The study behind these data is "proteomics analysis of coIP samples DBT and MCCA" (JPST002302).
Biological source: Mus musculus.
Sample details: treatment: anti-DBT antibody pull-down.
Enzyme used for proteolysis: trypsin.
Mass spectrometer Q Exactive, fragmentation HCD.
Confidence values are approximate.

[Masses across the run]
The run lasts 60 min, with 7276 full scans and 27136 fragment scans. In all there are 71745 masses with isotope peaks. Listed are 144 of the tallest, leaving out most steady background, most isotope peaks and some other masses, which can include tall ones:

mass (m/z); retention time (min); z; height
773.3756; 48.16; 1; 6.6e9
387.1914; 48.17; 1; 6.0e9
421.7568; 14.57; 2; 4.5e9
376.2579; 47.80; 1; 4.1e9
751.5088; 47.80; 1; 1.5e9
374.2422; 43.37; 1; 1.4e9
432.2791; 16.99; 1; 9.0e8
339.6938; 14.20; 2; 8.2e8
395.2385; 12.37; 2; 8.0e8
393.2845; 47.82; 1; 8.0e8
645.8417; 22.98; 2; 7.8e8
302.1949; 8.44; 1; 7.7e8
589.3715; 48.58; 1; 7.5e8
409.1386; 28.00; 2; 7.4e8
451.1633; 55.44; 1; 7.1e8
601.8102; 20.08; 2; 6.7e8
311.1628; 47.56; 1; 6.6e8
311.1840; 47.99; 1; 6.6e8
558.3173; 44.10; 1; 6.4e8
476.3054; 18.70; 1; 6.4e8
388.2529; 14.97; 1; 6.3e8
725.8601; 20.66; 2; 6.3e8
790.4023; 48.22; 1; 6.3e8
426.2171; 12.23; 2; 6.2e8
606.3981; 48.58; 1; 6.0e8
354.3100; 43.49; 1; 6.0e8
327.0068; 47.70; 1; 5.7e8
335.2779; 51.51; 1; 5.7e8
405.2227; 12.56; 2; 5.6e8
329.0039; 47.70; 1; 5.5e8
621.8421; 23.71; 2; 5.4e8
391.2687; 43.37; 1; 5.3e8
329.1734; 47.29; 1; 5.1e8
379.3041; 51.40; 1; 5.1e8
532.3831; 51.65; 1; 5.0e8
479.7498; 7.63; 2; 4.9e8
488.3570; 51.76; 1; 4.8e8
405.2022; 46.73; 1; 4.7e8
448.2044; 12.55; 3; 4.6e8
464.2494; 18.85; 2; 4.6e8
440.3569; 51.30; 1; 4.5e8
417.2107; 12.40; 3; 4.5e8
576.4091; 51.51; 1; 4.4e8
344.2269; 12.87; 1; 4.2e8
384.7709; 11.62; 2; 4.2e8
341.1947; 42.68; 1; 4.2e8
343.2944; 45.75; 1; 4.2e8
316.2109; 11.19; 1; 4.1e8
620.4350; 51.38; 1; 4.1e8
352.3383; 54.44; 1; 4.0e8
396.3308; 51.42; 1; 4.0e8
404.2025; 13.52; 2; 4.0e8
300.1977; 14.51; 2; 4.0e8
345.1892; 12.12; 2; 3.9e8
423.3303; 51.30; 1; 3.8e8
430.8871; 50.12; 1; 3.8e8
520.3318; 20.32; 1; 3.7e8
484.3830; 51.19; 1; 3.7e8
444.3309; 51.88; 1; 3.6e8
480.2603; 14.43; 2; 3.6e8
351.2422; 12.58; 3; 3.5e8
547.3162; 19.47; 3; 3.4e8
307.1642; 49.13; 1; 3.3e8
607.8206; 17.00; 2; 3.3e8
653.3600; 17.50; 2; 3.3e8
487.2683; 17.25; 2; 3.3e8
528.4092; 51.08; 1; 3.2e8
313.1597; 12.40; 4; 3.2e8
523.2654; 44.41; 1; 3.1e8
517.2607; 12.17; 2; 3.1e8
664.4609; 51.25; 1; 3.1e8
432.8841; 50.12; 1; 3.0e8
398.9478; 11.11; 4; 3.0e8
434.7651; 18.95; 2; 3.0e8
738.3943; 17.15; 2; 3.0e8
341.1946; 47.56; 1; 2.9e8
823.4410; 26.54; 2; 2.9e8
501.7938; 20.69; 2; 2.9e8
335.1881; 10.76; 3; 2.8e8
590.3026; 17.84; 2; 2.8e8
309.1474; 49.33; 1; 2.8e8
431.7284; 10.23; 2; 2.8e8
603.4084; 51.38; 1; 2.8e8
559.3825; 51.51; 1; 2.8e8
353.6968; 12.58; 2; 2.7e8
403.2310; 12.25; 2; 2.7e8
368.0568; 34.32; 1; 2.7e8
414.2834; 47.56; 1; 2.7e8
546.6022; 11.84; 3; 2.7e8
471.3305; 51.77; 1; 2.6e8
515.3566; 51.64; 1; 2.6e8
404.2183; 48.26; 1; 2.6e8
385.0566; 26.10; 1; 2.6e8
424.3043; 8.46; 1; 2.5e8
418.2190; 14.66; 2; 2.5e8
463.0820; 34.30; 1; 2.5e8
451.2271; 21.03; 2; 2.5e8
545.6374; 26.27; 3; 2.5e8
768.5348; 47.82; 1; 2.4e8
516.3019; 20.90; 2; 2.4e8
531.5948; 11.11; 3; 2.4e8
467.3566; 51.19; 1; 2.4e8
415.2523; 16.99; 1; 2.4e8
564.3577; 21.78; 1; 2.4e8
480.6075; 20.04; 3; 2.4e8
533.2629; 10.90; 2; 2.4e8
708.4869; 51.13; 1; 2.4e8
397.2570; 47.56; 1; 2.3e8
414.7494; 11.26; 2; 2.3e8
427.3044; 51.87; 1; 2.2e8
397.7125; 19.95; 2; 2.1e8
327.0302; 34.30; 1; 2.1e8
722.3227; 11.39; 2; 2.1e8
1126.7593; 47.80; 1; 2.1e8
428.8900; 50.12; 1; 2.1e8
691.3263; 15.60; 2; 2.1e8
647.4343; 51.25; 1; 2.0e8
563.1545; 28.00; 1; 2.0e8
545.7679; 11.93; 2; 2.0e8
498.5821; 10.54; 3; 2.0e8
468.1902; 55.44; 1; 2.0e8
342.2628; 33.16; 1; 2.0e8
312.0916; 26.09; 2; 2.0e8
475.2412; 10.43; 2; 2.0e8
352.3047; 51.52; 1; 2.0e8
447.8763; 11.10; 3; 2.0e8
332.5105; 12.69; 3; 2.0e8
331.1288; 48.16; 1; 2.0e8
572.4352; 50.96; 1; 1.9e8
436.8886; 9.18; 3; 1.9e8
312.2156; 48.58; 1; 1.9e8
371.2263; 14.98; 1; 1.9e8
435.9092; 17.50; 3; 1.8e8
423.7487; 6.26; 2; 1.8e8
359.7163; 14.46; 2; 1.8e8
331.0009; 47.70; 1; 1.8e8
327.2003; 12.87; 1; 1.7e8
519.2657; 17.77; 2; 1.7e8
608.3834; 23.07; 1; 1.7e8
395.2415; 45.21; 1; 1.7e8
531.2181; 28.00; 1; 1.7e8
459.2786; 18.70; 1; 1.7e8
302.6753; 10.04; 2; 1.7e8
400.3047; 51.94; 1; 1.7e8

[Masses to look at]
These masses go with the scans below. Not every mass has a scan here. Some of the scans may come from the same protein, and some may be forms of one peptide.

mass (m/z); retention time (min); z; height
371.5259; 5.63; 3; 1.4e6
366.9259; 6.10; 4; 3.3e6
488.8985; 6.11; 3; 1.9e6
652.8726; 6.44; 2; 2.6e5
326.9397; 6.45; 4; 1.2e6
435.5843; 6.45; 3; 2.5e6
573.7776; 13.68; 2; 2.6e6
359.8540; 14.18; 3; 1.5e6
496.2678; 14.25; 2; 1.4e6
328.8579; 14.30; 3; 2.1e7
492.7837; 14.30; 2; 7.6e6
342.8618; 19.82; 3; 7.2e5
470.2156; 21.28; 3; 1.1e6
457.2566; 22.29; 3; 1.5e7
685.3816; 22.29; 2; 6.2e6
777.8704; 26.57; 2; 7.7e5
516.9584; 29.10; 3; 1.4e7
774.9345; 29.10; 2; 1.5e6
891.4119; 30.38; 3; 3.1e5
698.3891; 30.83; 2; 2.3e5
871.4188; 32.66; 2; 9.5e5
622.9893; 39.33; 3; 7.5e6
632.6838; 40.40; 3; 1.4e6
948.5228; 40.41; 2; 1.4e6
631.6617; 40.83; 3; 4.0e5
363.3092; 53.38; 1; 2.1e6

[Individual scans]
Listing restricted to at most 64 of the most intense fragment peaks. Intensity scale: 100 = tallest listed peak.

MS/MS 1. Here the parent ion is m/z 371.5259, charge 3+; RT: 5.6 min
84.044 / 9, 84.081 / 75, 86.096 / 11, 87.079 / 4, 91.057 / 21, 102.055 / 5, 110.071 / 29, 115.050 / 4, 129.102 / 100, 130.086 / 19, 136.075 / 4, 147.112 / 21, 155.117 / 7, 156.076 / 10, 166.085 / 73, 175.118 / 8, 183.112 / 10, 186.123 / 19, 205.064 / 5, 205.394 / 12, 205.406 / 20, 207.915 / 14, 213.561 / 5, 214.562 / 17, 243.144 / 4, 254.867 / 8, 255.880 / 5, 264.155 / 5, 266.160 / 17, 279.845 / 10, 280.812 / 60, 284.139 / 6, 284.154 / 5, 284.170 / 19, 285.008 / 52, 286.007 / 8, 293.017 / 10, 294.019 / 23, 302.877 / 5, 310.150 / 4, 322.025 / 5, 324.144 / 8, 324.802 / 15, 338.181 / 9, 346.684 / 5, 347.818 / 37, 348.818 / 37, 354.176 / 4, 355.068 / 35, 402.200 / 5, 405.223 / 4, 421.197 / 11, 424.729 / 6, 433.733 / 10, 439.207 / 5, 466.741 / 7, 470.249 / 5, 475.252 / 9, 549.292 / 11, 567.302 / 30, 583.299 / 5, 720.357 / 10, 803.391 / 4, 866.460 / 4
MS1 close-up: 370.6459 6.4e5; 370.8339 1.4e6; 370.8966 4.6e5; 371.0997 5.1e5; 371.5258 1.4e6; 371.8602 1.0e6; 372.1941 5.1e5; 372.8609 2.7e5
Sequences that fit:
  VM(ox)GGGKPWHK	0.90
Annotation:
y1-H2O 129.102
imm(K-NH3) 84.081
y4 567.302
imm(H) 110.071
y1 147.112
y2 284.170
y1-NH3 130.086
y2-H2O 266.160
y4-H2O 549.292
y8 2+ 433.733
b2-CH4SO 183.112
y3 470.249
y4 2+ 284.154
b5-CH4SO 354.176
y7 2+ 405.223
y8 866.460

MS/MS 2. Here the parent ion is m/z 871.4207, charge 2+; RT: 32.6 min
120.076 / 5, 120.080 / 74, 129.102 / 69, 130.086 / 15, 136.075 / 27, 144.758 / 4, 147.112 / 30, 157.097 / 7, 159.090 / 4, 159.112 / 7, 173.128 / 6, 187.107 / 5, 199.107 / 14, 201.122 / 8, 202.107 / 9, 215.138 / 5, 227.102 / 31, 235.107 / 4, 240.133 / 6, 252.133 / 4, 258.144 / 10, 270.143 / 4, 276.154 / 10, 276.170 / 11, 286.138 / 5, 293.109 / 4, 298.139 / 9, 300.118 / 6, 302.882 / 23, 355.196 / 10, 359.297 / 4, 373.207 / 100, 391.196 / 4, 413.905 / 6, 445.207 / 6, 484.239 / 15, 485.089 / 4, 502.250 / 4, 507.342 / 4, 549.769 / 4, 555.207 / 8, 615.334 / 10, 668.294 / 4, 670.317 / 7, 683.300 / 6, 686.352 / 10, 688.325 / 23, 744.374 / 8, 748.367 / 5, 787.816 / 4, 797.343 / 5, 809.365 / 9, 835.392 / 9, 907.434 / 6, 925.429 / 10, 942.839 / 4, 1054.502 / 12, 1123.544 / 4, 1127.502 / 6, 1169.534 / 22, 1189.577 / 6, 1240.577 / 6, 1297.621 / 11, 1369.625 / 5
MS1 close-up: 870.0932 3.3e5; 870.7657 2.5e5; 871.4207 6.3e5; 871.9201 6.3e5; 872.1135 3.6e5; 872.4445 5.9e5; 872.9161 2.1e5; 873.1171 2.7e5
Sequences that fit:
  (pyro)-QSVFKDFYELEPEK	0.99
Annotation:
y3 373.207
imm(F) 120.080
y1-H2O 129.102
EP internal 227.102
y1 147.112
imm(Y) 136.075
b6 688.325
y9 1169.534
y4-H2O 484.239
y1-NH3 130.086
EP-CO internal 199.107
y8 1054.502
FK internal 276.170
y10 1297.621
y3-H2O 355.196
y2 276.154
y2-H2O 258.144
y5 615.334
b3 298.139
b7 835.392
DFYE internal 555.207
y6 744.374
b6-H2O 670.317
SV-CO internal 159.112
y7 907.434
b4 445.207
b10 1240.577
b9 1127.502
b11 1369.625
SV internal 187.107
y4 502.250
FKD internal 391.196
a3 270.143
YE internal 293.109

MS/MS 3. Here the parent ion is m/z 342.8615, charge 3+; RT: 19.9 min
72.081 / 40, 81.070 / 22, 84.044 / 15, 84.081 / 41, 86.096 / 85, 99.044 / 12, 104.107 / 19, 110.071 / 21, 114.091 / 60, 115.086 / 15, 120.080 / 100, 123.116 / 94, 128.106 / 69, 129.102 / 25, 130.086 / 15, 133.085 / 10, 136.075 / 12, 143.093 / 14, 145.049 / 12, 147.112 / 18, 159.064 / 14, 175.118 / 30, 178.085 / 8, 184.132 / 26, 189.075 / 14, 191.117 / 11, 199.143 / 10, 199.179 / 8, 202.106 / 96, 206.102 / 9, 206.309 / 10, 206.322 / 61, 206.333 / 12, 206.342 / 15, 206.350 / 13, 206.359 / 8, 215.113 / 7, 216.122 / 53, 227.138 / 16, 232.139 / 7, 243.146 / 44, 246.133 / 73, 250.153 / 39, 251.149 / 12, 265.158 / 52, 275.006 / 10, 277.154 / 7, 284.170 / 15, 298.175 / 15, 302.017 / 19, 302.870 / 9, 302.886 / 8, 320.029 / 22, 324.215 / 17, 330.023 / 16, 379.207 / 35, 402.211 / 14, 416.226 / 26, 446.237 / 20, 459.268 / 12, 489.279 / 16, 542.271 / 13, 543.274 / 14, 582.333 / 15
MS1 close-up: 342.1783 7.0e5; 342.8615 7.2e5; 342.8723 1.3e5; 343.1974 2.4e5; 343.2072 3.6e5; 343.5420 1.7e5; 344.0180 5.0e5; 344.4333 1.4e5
Sequences that fit:
  (ac)-LAAFGQLHK	0.40
Annotation:
imm(F) 120.080
imm(L/I) 86.096
a1 128.106
imm(K-NH3) 84.081
QLH internal 379.207
y1-H2O 129.102
imm(H) 110.071
FGQL internal 446.237
y1 147.112
b2 227.138
y2 284.170
y5 582.333
y1-NH3 130.086
imm(Q-NH3) 84.044
b3 298.175
a2 199.143

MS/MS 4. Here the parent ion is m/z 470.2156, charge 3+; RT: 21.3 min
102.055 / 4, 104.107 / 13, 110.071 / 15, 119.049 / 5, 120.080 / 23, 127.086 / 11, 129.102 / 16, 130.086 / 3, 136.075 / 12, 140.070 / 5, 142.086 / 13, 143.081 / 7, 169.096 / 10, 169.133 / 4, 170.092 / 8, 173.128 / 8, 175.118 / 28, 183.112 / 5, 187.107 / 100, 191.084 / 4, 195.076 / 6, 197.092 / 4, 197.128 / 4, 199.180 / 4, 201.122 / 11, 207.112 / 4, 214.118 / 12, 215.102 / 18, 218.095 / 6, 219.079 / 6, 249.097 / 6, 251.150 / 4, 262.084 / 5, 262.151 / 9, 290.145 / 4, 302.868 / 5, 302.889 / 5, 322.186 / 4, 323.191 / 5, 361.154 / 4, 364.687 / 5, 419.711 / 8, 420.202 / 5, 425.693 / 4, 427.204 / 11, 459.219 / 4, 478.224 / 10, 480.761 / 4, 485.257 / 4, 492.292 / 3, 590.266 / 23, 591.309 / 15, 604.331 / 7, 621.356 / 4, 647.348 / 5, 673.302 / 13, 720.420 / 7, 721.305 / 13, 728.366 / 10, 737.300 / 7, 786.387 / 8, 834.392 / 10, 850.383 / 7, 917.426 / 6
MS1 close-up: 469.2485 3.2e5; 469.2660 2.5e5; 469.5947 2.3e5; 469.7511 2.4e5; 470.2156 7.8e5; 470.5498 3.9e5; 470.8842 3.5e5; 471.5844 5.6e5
Sequences that fit:
  DVVNM(ox)LMYHDR	0.65
  DVVNMLM(ox)YHDR	0.30
Annotation under the best match:
a2 187.107
y1 175.118
y4 590.266
b2 215.102
imm(H) 110.071
y5 721.305
imm(Y) 136.075
y3 427.204
y6 834.392
y7-CH4SO 917.426
y5 2+ 361.154
b2-H2O 197.092
y2 290.145

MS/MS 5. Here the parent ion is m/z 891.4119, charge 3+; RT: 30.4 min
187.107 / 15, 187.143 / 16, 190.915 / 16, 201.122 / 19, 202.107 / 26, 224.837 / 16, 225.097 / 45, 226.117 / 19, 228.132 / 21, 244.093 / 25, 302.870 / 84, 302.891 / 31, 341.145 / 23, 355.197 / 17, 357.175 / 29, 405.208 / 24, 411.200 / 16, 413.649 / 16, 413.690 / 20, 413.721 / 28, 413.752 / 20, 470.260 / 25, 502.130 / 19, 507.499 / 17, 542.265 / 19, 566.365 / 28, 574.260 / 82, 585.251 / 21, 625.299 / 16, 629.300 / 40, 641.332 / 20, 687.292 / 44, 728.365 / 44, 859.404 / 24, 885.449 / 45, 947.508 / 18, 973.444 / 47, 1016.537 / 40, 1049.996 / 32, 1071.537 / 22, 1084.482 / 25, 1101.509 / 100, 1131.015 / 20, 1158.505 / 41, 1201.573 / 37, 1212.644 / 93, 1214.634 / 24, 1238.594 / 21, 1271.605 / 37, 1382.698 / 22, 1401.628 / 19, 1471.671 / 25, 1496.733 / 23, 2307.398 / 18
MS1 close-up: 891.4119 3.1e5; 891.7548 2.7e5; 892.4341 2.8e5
Sequences that fit:
  HSSVYPTQEELEAVQNMVSHTER picked at isotope +1	0.75
Annotation:
y9 1101.509
b5 574.260
y8 973.444
b2 225.097
y6 728.365
b10 1158.505
y5 629.300
b11 1271.605
y9-NH3 1084.482
b13 1471.671
y7 859.404
y3 405.208
y13-NH3 1496.733
PTQEE internal 585.251
y19 2+ 1131.015
y4 542.265
b4 411.200

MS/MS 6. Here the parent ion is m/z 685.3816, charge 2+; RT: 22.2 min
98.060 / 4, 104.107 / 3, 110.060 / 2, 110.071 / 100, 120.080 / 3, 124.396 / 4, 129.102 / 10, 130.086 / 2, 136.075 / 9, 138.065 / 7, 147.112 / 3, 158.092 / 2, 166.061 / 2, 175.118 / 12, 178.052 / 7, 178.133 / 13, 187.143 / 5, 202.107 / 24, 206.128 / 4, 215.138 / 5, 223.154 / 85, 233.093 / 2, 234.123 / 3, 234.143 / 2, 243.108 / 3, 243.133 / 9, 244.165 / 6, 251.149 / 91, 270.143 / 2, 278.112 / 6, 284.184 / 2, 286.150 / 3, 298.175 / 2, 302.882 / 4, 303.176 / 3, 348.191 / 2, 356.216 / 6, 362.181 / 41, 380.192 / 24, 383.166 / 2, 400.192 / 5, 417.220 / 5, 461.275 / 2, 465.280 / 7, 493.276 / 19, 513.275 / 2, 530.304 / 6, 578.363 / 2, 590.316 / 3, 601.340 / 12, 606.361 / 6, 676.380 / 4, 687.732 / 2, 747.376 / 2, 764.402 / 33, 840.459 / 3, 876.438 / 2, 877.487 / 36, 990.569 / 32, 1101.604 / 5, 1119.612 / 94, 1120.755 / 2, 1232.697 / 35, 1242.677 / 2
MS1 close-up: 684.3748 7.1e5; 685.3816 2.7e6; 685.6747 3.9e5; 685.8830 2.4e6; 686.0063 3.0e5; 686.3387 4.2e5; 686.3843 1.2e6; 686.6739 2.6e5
Sequences that fit:
  HLEIIYAINQR	0.99
Annotation:
imm(H) 110.071
y9 1119.612
b2 251.149
a2 223.154
b3-H2O 362.181
y7 877.487
y10 1232.697
y6 764.402
y8 990.569
b3 380.192
b4 493.276
y5 601.340
y1 175.118
LE internal 243.133
imm(Y) 136.075
a4 465.280
b5 606.361
y4 530.304
LEI internal 356.216
LE-CO internal 215.138
y9-H2O 1101.604
y3-NH3 400.192
y3 417.220
p-H2O 2+ 676.380
y2 303.176
y2-NH3 286.150
b7 840.459
NQ internal 243.108
IYA internal 348.191
y6-NH3 747.376
y1-NH3 158.092
IIYA internal 461.275
a5 578.363
y4-NH3 513.275

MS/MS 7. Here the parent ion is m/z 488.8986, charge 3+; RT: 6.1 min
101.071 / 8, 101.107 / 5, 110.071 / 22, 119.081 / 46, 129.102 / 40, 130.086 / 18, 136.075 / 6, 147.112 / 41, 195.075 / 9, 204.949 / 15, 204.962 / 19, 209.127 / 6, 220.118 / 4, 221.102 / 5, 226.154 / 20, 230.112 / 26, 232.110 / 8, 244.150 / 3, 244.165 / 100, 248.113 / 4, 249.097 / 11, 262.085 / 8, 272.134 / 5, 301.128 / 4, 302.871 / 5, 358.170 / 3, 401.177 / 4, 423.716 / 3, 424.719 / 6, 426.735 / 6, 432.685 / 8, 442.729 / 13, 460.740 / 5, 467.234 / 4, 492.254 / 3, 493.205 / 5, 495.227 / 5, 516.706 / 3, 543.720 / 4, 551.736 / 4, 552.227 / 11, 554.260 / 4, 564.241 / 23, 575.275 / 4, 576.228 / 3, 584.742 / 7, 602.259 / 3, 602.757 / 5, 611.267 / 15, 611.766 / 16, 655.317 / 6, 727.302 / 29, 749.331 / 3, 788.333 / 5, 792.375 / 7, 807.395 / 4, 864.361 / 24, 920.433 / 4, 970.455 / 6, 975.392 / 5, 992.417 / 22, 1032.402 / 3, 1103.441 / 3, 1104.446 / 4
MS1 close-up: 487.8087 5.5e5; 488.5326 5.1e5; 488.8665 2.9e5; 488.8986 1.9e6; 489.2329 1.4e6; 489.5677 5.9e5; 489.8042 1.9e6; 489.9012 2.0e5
Sequences that fit:
  TQQHYYERDPK	0.99
Annotation:
y2 244.165
y1 147.112
y1-H2O 129.102
b2 230.112
imm(H) 110.071
y2-H2O 226.154
y1-NH3 130.086
b9 2+ isotope 611.766
b9 2+ 611.267
imm(Q) 101.071
y7 970.455
imm(Y) 136.075
b9-NH3 2+ 602.757
b4 495.227
imm(K) 101.107
y8 2+ 554.260
ERD internal 401.177
y6 807.395
a4 467.234
b3 358.170
b9-H2O 2+ 602.259
Apparently also in the isolation window: TC(cam)VADESHAGC(cam)EK (3+), giving b2 262.085, y4 493.205, y5 564.241, y7 788.333, y9 1032.402, y10 1103.441

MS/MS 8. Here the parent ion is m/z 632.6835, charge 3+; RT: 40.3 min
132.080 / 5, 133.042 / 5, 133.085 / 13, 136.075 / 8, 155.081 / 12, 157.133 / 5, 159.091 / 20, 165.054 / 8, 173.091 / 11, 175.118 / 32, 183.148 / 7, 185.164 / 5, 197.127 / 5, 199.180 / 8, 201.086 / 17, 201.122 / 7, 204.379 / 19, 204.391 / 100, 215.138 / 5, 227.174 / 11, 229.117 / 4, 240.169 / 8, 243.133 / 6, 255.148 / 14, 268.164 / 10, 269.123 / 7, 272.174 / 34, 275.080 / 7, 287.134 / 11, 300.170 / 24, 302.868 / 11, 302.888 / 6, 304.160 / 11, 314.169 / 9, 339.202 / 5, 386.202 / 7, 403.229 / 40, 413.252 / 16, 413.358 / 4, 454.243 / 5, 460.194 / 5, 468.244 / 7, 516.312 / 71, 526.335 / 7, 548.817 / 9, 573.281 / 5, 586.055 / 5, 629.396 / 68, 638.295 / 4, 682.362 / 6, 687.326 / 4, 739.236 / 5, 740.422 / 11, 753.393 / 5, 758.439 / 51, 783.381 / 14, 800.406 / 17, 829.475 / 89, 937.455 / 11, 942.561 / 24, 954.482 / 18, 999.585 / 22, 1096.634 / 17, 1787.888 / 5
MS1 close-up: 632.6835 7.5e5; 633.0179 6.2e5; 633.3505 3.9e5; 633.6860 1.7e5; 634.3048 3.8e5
Sequences that fit:
  WLLLC(cam)NPGLAEIIVER	0.99
Annotation:
y7 829.475
y4 516.312
y5 629.396
y6 758.439
y3 403.229
a2 272.174
y1 175.118
b2 300.170
y8 942.561
y9 999.585
imm(W) 159.091
b8 954.482
y10 1096.634
b6 800.406
AE internal 201.086
b3 413.252
b6-NH3 783.381
PG internal 155.081
LL internal 227.174
y2 304.160
y6-H2O 740.422
b8-NH3 937.455
AE-CO internal 173.091
y2-NH3 287.134
PGL internal 268.164
y10 2+ 548.817
LAE internal 314.169
LL-CO internal 199.180
VE-CO internal 201.122
C(cam)N internal 275.080
PGLAE internal 468.244
y3-NH3 386.202
b4 526.335
NPG internal 269.123
EI internal 243.133
PGLA internal 339.202
EI-CO internal 215.138
imm(C(cam)) 133.042
VE internal 229.117

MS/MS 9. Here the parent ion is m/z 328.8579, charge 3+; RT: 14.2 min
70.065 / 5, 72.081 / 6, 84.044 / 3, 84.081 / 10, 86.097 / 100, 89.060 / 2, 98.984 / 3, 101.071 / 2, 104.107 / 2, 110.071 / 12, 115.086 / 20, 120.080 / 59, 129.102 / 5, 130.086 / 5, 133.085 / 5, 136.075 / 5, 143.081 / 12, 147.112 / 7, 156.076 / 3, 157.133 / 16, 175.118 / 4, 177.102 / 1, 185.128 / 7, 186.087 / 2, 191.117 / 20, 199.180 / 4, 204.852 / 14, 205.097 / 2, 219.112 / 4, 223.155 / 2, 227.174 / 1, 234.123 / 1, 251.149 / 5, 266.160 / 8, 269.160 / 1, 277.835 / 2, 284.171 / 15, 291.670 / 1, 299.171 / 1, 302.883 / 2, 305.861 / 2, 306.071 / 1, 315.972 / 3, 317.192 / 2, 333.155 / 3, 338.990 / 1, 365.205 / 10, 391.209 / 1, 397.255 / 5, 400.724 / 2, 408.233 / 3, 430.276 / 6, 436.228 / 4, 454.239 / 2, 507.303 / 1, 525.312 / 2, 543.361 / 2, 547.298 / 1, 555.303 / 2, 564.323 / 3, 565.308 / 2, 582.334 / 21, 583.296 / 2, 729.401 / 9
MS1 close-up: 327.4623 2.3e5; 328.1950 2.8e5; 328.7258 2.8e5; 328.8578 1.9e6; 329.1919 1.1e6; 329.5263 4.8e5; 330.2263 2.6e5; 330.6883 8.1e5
Sequences that fit:
  LAAFGQLHK	0.99
Annotation:
imm(L/I) 86.097
imm(F) 120.080
y5 582.334
AF-CO internal 191.117
AA-CO internal 115.086
a2 157.133
y2 284.171
AA internal 143.081
imm(H) 110.071
imm(K-NH3) 84.081
y6 2+ 365.205
y6 729.401
y2-H2O 266.160
y1 147.112
b2 185.128
LH internal 251.149
y1-H2O 129.102
y3 397.255
y1-NH3 130.086
GQLH internal 436.228
AF internal 219.112
imm(Q-NH3) 84.044
FGQ internal 333.155
imm(Q) 101.071
y5-NH3 565.308
GQ internal 186.087
FG internal 205.097
y7 2+ 400.724
y4 525.312
LH-CO internal 223.155
FG-CO internal 177.102
y4-H2O 507.303
GQL internal 299.171
y5 2+ 291.670

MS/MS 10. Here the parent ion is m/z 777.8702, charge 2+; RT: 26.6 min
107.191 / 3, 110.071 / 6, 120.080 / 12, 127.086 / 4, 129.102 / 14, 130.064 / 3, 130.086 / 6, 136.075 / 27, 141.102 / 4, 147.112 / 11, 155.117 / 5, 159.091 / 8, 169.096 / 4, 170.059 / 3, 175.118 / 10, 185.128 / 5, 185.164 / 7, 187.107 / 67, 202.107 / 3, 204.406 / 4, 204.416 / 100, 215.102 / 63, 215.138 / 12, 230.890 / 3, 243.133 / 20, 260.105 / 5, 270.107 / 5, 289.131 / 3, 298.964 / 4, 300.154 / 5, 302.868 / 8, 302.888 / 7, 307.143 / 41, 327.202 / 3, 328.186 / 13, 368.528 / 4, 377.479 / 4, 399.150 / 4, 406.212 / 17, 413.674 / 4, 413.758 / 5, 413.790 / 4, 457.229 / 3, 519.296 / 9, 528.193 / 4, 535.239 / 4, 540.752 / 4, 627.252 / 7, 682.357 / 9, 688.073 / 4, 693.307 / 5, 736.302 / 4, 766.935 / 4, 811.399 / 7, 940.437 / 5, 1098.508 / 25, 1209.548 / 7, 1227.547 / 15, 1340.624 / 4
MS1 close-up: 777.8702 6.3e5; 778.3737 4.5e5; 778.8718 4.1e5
Sequences that fit:
  DVLQ(deam)GTEEYLVC(cam)K	0.99
Annotation:
a2 187.107
b2 215.102
y2 307.143
imm(Y) 136.075
y9 1098.508
LQ(deam) internal 243.133
y3 406.212
y10 1227.547
y1-H2O 129.102
b3 328.186
LQ(deam)-CO internal 215.138
y1 147.112
y4 519.296
y5 682.357
y6 811.399
y10-H2O 1209.548
y1-NH3 130.086
y7 940.437
LQ(deam)G internal 300.154
VC(cam) internal 260.105
y9-H2O 2+ 540.752
y11 1340.624
EEYL internal 535.239
y2-H2O 289.131
b4 457.229

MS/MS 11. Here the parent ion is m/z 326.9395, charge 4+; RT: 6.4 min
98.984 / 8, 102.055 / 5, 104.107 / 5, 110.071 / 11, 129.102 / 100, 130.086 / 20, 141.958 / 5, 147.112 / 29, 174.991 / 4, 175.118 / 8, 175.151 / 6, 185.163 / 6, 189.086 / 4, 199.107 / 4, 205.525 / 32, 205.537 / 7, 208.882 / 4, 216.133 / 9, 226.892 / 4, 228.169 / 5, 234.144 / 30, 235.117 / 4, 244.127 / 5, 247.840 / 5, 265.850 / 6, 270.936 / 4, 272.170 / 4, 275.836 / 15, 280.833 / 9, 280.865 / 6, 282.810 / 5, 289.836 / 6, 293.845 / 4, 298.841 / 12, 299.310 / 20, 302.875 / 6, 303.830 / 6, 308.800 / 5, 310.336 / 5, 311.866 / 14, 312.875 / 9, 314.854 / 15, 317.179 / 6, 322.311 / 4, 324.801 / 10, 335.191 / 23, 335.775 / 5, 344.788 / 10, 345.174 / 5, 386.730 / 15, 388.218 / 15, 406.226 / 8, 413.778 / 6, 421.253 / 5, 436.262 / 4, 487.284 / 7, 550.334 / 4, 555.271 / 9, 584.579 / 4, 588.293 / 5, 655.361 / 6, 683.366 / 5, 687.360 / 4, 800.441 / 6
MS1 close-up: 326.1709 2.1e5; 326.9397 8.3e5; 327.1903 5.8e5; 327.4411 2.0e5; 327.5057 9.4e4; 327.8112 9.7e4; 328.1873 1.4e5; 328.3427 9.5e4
Sequences that fit:
  VKESDKLVATSK	0.99
Annotation:
y1-H2O 129.102
y2 234.144
y1 147.112
y3 335.191
y1-NH3 130.086
y4-H2O 388.218
y2-H2O 216.133
y4 406.226
y5-H2O 487.284
b7 800.441
y3-H2O 317.179
b2 228.169
KES internal 345.174
imm(E) 102.055
b6 687.360

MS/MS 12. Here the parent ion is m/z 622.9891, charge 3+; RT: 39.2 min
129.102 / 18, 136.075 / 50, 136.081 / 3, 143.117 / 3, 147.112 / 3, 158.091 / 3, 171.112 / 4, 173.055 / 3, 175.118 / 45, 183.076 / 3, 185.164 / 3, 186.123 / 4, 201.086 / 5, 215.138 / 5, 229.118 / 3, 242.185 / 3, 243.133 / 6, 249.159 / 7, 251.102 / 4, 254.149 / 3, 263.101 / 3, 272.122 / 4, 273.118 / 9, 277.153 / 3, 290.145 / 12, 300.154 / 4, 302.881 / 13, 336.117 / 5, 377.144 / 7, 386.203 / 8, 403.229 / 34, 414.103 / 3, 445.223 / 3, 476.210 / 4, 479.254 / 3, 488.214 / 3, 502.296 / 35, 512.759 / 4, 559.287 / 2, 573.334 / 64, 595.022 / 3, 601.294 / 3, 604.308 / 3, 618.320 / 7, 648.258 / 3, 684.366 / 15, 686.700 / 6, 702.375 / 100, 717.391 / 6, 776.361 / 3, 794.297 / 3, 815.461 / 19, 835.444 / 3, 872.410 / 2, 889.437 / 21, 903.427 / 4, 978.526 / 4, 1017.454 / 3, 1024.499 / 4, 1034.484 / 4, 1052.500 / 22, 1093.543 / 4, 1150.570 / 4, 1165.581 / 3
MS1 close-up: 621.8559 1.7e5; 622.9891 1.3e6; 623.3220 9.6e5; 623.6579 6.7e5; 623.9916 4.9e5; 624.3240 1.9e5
Sequences that fit:
  LKDFNVGDYIEAVLDR	0.95
Annotation:
y6 702.375
y5 573.334
imm(Y) 136.075
y1 175.118
y4 502.296
y3 403.229
b9 1052.500
b8 889.437
y7 815.461
y6-H2O 684.366
y2 290.145
y2-NH3 273.118
y3-NH3 386.203
DFN internal 377.144
b5 618.320
YI-CO internal 249.159
IE internal 243.133
b6 717.391
EA internal 201.086
IE-CO internal 215.138
GDY internal 336.117
VGD internal 272.122
a9 1024.499
b9-H2O 1034.484
y9 1093.543
DFNV internal 476.210
y10 1150.570
y8 978.526
EAV internal 300.154
AV internal 171.112
y1-NH3 158.091
EA-H2O internal 183.076
YI internal 277.153
GD internal 173.055
b2 242.185
AV-CO internal 143.117
DF internal 263.101
b8 2+ 445.223
b10 1165.581
b5-NH3 601.294
LD internal 229.118
b8-NH3 872.410

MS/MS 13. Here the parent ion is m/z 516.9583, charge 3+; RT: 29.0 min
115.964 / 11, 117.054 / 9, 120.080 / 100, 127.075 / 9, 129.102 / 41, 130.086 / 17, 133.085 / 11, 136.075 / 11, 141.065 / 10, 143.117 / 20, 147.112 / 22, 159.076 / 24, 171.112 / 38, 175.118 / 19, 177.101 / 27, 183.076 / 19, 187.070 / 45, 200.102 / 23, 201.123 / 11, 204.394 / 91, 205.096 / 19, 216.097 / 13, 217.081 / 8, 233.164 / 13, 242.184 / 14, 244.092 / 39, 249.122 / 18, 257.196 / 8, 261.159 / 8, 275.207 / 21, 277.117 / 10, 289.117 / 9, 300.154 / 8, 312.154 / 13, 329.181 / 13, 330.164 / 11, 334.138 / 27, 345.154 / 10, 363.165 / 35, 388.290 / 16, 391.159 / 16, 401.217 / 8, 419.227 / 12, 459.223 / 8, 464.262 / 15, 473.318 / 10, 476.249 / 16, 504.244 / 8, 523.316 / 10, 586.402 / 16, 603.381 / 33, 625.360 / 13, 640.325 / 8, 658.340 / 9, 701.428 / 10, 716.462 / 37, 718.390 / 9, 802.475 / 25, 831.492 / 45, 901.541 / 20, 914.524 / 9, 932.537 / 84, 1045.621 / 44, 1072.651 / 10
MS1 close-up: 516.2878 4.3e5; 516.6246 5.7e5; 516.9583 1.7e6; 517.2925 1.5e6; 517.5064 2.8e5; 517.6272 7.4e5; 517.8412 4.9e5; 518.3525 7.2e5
Sequences that fit:
  IGEGFLTDLSQLKK	0.99
Annotation:
imm(F) 120.080
y8 932.537
y7 831.492
y9 1045.621
y1-H2O 129.102
GEG internal 244.092
b2 171.112
y6 716.462
y5 603.381
EGF internal 334.138
y1 147.112
y2 275.207
a2 143.117
y1-NH3 130.086
GEGF internal 391.159
a5 476.249
y3 388.290
LSQ internal 329.181
y11 2+ 625.360
LTD-H2O internal 312.154
GFLT internal 419.227
LTD internal 330.164
y9 2+ 523.316
y8-H2O 914.524
b5 504.244
b3 300.154
y2-H2O 257.196

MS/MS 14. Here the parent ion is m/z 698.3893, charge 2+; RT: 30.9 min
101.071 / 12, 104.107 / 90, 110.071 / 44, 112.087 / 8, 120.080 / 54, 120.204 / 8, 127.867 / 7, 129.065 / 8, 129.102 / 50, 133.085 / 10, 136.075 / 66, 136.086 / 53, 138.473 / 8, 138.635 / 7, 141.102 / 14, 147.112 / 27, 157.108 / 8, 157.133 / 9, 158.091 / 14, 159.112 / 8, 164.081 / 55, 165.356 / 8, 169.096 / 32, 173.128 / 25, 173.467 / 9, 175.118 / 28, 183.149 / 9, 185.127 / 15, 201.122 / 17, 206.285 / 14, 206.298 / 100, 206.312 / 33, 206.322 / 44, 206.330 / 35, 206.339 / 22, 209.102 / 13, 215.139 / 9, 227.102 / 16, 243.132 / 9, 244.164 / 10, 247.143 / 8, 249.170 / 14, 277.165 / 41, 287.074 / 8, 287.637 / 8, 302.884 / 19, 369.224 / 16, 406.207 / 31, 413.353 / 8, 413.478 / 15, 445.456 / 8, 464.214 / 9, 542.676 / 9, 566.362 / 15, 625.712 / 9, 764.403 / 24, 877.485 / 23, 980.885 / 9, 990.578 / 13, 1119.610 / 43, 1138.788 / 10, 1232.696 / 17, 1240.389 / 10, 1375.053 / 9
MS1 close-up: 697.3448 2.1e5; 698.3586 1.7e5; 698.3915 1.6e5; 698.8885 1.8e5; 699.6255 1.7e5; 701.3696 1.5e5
Compared with scan 6, the neutral mass is about 26.02 Da heavier. Shared peaks include that scan's y1, y6, y7, y8, y9 and y10. Shifted by that mass: scan 6's b2 to 277.165, b3 to 406.207.
Sequences that fit:
  (+26)-HLEIIYAINQR	0.80
Annotation:
imm(Y) 136.075
b1 164.081
a1 136.086
imm(H) 110.071
y9 1119.610
b2 277.165
b3 406.207
y1 175.118
y6 764.403
y7 877.485
y10 1232.696
a2 249.170
y1-NH3 158.091
y8 990.578
imm(Q) 101.071
y1-H2O 157.108
imm(R-NH3) 112.087

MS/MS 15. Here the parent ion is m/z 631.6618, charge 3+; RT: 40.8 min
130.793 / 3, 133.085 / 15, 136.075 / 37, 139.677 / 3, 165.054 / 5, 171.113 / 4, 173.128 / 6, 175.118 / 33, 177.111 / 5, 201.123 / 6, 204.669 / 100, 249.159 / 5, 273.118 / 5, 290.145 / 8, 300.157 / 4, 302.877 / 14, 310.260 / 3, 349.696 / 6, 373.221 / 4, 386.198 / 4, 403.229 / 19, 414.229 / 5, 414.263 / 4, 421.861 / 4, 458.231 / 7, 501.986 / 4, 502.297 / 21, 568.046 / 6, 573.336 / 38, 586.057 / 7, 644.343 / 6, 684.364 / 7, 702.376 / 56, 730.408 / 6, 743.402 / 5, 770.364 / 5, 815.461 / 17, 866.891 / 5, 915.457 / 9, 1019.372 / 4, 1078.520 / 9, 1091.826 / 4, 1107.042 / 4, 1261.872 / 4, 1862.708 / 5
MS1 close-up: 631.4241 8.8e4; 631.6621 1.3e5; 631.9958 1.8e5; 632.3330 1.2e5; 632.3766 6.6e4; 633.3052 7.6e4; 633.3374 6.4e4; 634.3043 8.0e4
Relative to scan 12, this peptide measures about 26.02 Da heavier. Shared peaks include that scan's y1, y2, y3, y4, y5, y6 and y7. Shifted by that mass, divided by the ion's charge: scan 12's b5 to 644.343, b6 to 743.402, b8 to 915.457, b8 2+ to 458.231, b9 to 1078.520.
Sequences that fit:
  (+26)-LKDFNVGDYIEAVLDR	0.80
Annotation:
y6 702.376
y5 573.336
imm(Y) 136.075
y1 175.118
y4 502.297
y3 403.229
y7 815.461
b8 915.457
b9 1078.520
y2 290.145
y6-H2O 684.364
b8 2+ 458.231
b5 644.343
y2-NH3 273.118
b6 743.402
y3-NH3 386.198
AV internal 171.113
EAV internal 300.157

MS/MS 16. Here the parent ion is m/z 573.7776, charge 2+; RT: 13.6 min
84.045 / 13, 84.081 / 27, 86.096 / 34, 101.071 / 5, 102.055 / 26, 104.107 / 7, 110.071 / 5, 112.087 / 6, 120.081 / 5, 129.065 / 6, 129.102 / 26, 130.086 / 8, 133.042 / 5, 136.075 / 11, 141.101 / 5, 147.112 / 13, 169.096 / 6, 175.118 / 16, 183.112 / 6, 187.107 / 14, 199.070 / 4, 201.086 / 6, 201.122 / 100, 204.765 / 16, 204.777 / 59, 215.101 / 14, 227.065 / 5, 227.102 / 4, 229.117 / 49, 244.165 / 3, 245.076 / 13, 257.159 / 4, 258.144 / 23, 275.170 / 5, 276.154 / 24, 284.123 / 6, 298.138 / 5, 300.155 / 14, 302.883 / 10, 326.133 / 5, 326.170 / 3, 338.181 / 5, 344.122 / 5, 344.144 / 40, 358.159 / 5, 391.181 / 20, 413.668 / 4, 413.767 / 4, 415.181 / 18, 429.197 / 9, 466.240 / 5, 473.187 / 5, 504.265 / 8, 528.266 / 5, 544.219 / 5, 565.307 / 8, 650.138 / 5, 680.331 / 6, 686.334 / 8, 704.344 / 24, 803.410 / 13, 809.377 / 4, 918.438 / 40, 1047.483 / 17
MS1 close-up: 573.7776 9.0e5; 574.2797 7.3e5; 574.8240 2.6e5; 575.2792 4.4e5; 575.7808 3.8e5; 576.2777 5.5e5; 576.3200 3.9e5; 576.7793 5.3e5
Sequences that fit:
  VEDVEALDQ(deam)K	0.95
Annotation:
a2 201.122
b2 229.117
y8 918.438
b3 344.144
imm(L/I) 86.096
imm(K-NH3) 84.081
y1-H2O 129.102
imm(E) 102.055
y6 704.344
y2 276.154
y2-H2O 258.144
y3 391.181
DVEA internal 415.181
y9 1047.483
DV internal 215.101
DV-CO internal 187.107
VEA internal 300.155
ED internal 245.076
imm(E-H2O) 84.045
y1 147.112
y7 803.410
EALD internal 429.197
y4 504.265
y1-NH3 130.086
y6-H2O 686.334
EA internal 201.086
EDVE internal 473.187
b3-H2O 326.133
LDQ(deam) internal 358.159
ED-H2O internal 227.065

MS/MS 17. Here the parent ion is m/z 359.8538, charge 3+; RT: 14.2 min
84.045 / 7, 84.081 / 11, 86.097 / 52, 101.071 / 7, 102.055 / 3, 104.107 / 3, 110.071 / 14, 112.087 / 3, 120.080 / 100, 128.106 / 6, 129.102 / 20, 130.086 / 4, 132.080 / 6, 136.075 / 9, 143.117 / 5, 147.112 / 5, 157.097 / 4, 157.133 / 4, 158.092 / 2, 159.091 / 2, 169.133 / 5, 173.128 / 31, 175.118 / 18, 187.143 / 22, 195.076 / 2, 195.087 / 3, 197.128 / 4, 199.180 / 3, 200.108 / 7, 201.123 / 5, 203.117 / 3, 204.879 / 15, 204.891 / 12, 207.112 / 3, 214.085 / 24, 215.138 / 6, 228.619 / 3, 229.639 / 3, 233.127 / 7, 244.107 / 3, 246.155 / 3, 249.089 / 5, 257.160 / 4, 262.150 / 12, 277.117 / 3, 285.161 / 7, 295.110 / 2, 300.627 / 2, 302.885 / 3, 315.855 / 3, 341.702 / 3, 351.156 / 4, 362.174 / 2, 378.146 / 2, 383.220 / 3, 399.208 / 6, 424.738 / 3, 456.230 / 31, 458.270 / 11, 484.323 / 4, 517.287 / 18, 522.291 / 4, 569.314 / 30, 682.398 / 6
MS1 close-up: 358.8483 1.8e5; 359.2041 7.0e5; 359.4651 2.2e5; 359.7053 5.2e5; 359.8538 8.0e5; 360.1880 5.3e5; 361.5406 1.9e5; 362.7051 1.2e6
Sequences that fit:
  FM(ox)TLLGHSR	0.99
Annotation:
imm(F) 120.080
imm(L/I) 86.097
y4 456.230
y5 569.314
TL-CO internal 187.143
y1 175.118
imm(H) 110.071
y2 262.150
y5 2+ 285.161
y3 2+ 200.108
y3 399.208
TL internal 215.138
y6 682.398
M(ox)T internal 249.089
TL-H2O internal 197.128
y4 2+ 228.619
y7-H2O 2+ 383.220
imm(R-NH3) 112.087
GH internal 195.087
y6 2+ 341.702
M(ox)TL internal 362.174
b3-H2O 378.146
b2 295.110
y1-NH3 158.092

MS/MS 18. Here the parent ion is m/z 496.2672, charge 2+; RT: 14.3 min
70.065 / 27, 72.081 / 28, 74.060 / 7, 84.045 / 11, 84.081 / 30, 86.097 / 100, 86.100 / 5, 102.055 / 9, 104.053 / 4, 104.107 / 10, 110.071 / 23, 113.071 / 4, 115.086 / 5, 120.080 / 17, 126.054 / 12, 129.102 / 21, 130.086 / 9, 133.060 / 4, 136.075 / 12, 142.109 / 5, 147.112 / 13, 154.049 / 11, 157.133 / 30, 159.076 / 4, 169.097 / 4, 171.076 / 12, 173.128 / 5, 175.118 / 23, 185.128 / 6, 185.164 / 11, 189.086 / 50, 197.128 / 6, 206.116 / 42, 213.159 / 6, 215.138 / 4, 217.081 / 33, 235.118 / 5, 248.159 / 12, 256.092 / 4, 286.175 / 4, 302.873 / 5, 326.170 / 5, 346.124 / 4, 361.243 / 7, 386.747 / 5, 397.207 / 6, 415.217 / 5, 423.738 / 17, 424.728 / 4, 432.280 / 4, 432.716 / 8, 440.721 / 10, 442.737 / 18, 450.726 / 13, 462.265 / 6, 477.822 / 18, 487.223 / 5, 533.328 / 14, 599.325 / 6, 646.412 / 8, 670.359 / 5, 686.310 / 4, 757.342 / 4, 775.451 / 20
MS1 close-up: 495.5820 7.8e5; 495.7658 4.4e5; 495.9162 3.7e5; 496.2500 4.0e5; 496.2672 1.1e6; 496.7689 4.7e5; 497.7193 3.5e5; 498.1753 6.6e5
Sequences that fit:
  SEEITALTK	0.99
Annotation:
imm(L/I) 86.097
a2 189.086
b2 217.081
imm(K-NH3) 84.081
y1-H2O 129.102
y7 775.451
y5 533.328
y1 147.112
y2 248.159
imm(E-H2O) 84.045
imm(E) 102.055
y1-NH3 130.086
y6 646.412
imm(T) 74.060
y3 361.243
EITA internal 415.217
ITA internal 286.175
y4 432.280
b3 346.124

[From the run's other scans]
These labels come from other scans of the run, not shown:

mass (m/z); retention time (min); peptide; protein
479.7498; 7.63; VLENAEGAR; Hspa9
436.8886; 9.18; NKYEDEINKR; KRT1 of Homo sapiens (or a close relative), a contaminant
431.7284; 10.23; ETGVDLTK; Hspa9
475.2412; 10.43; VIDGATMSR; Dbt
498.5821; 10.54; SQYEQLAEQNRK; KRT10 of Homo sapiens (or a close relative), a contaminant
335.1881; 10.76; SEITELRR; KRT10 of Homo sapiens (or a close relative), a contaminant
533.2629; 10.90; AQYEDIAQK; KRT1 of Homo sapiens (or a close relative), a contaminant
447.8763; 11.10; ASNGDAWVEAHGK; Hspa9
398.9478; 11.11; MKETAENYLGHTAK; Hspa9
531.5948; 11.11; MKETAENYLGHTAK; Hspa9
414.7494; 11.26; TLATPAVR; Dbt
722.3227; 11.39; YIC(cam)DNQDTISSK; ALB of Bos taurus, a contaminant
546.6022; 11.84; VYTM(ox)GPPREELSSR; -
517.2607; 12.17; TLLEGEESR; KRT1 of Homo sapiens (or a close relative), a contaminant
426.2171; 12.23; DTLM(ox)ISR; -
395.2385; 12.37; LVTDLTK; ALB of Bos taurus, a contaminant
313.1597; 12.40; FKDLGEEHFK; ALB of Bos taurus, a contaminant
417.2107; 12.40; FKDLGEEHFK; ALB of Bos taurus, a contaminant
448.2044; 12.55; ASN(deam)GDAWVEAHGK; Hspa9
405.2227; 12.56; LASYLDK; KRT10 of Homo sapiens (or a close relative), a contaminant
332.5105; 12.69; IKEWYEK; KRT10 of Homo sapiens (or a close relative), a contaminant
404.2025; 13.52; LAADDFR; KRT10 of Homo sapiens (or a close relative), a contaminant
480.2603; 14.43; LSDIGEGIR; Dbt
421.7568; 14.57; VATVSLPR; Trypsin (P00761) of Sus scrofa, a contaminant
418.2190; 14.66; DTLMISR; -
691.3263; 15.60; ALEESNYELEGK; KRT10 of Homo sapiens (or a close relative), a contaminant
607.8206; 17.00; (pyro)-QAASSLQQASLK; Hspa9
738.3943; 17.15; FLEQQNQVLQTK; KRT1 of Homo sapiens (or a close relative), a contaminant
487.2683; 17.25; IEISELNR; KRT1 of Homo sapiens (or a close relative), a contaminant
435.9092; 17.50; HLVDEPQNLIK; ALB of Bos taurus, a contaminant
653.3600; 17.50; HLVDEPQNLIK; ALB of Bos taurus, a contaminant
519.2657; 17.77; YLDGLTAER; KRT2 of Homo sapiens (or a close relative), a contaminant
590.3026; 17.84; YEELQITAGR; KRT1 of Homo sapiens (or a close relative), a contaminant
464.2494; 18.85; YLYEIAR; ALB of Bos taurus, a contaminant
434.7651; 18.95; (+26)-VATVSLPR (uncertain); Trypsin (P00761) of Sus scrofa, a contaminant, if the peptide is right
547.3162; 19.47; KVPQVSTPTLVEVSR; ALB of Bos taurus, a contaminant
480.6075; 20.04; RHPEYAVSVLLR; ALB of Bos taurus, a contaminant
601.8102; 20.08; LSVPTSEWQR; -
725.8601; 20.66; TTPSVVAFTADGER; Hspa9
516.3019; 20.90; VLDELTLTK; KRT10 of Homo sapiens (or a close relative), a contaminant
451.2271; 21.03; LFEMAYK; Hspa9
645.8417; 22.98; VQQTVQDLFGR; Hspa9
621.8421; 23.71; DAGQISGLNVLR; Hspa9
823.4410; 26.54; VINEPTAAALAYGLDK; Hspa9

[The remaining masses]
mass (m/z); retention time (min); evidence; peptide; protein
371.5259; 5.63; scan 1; VM(ox)GGGKPWHK; Csrp3
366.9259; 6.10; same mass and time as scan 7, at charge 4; TQQHYYERDPK; Pygb
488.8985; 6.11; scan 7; TQQHYYERDPK; Pygb
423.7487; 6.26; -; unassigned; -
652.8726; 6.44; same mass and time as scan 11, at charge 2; VKESDKLVATSK; Snx9
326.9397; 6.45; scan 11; VKESDKLVATSK; Snx9
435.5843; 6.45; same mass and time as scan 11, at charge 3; VKESDKLVATSK; Snx9
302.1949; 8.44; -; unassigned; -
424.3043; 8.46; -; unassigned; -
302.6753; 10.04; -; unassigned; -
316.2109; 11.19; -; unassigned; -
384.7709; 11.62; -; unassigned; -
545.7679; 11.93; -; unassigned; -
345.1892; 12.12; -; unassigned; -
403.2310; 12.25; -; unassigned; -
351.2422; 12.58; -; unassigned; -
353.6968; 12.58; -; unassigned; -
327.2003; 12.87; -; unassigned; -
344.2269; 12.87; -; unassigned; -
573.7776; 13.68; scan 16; VEDVEALDQ(deam)K; Pygb
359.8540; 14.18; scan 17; FM(ox)TLLGHSR; Ogdhl
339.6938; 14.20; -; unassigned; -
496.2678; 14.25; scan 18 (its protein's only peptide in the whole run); SEEITALTK; Ampd3 (rests on one peptide)
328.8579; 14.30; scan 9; LAAFGQLHK; Ilf3
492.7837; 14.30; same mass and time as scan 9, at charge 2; LAAFGQLHK; Ilf3
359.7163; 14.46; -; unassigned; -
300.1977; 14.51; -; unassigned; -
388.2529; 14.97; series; probably a PEG-type polymer or detergent, one of a series with steps of C2H4O; -
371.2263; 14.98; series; probably a PEG-type polymer or detergent, one of a series with steps of C2H4O; -
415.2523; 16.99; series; probably a PEG-type polymer or detergent, one of a series with steps of C2H4O; -
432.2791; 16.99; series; probably a PEG-type polymer or detergent, one of a series with steps of C2H4O; -
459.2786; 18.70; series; probably a PEG-type polymer or detergent, one of a series with steps of C2H4O; -
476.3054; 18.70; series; probably a PEG-type polymer or detergent, one of a series with steps of C2H4O; -
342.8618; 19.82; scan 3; (ac)-LAAFGQLHK (only a guess); Ilf3, if the peptide is right
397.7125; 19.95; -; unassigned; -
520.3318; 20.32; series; probably a PEG-type polymer or detergent, one of a series with steps of C2H4O; -
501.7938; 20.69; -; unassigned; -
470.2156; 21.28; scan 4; DVVNM(ox)LMYHDR (site uncertain); Pygb
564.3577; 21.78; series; probably a PEG-type polymer or detergent, one of a series with steps of C2H4O; -
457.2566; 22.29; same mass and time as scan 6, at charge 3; HLEIIYAINQR; Pygb
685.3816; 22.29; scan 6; HLEIIYAINQR; Pygb
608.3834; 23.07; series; probably a PEG-type polymer or detergent, one of a series with steps of C2H4O; -
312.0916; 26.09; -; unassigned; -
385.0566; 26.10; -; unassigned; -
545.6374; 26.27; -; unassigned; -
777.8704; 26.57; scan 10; DVLQ(deam)GTEEYLVC(cam)K; -
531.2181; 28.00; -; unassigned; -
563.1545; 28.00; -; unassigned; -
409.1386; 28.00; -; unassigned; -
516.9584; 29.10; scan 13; IGEGFLTDLSQLKK; Pygb
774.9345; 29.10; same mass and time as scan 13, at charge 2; IGEGFLTDLSQLKK; Pygb
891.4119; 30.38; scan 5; HSSVYPTQEELEAVQNMVSHTER picked at isotope +1 (uncertain); Ilf3, if the peptide is right
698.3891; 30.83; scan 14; (+26)-HLEIIYAINQR (uncertain); Pygb, if the peptide is right
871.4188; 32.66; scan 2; (pyro)-QSVFKDFYELEPEK; Pygb
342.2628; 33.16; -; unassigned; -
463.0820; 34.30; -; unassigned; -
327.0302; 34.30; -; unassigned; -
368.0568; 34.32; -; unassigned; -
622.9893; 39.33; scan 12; LKDFNVGDYIEAVLDR; Pygb
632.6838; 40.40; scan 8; WLLLC(cam)NPGLAEIIVER; Pygb
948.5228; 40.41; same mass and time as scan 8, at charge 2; WLLLC(cam)NPGLAEIIVER; Pygb
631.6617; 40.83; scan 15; (+26)-LKDFNVGDYIEAVLDR (uncertain); Pygb, if the peptide is right
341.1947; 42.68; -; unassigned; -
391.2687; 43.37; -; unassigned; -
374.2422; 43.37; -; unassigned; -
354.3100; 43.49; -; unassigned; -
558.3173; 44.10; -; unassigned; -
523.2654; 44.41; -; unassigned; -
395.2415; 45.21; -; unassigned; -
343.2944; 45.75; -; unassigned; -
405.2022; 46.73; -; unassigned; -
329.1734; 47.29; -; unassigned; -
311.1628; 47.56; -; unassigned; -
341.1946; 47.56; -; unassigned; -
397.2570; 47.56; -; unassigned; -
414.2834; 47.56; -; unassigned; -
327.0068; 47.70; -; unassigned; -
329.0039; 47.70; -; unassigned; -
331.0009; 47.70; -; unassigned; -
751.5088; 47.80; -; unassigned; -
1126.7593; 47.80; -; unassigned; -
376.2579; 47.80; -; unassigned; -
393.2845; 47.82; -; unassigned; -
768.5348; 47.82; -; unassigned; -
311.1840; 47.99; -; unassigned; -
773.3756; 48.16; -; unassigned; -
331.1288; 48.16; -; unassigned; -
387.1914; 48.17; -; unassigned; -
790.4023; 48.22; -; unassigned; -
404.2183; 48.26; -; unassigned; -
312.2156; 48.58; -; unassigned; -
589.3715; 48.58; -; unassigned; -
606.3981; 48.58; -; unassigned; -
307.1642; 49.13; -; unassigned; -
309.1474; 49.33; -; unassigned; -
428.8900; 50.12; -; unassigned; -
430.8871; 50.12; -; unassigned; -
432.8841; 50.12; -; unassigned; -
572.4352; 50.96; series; probably a PEG-type polymer or detergent, one of a series with steps of C2H4O; -
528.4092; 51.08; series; probably a PEG-type polymer or detergent, one of a series with steps of C2H4O; -
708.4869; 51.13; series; probably a PEG-type polymer or detergent, one of a series with steps of C2H4O; -
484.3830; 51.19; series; probably a PEG-type polymer or detergent, one of a series with steps of C2H4O; -
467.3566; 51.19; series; probably a PEG-type polymer or detergent, one of a series with steps of C2H4O; -
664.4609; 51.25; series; probably a PEG-type polymer or detergent, one of a series with steps of C2H4O; -
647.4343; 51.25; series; probably a PEG-type polymer or detergent, one of a series with steps of C2H4O; -
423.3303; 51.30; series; probably a PEG-type polymer or detergent, one of a series with steps of C2H4O; -
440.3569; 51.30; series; probably a PEG-type polymer or detergent, one of a series with steps of C2H4O; -
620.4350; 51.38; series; probably a PEG-type polymer or detergent, one of a series with steps of C2H4O; -
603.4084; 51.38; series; probably a PEG-type polymer or detergent, one of a series with steps of C2H4O; -
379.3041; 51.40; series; probably a PEG-type polymer or detergent, one of a series with steps of C2H4O; -
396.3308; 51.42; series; probably a PEG-type polymer or detergent, one of a series with steps of C2H4O; -
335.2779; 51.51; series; probably a PEG-type polymer or detergent, one of a series with steps of C2H4O; -
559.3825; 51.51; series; probably a PEG-type polymer or detergent, one of a series with steps of C2H4O; -
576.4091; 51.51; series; probably a PEG-type polymer or detergent, one of a series with steps of C2H4O; -
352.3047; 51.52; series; probably a PEG-type polymer or detergent, one of a series with steps of C2H4O; -
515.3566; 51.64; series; probably a PEG-type polymer or detergent, one of a series with steps of C2H4O; -
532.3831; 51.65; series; probably a PEG-type polymer or detergent, one of a series with steps of C2H4O; -
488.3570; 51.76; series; probably a PEG-type polymer or detergent, one of a series with steps of C2H4O; -
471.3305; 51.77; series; probably a PEG-type polymer or detergent, one of a series with steps of C2H4O; -
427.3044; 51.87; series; probably a PEG-type polymer or detergent, one of a series with steps of C2H4O; -
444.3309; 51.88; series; probably a PEG-type polymer or detergent, one of a series with steps of C2H4O; -
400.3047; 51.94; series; probably a PEG-type polymer or detergent, one of a series with steps of C2H4O; -
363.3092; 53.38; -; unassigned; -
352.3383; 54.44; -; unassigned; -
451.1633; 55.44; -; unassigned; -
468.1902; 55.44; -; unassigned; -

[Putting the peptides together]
- Scans 2, 4, 6, 7, 8, 12, 13 and 16: 8 peptides of Glycogen phosphorylase, brain form (Pygb, Q8CI94). These scans cover residues 71-81, 255-270, 400-410, 466-479, 492-521, 716-725 and 761-771 of its 843 residues. Scans 14 and 15 may belong here too.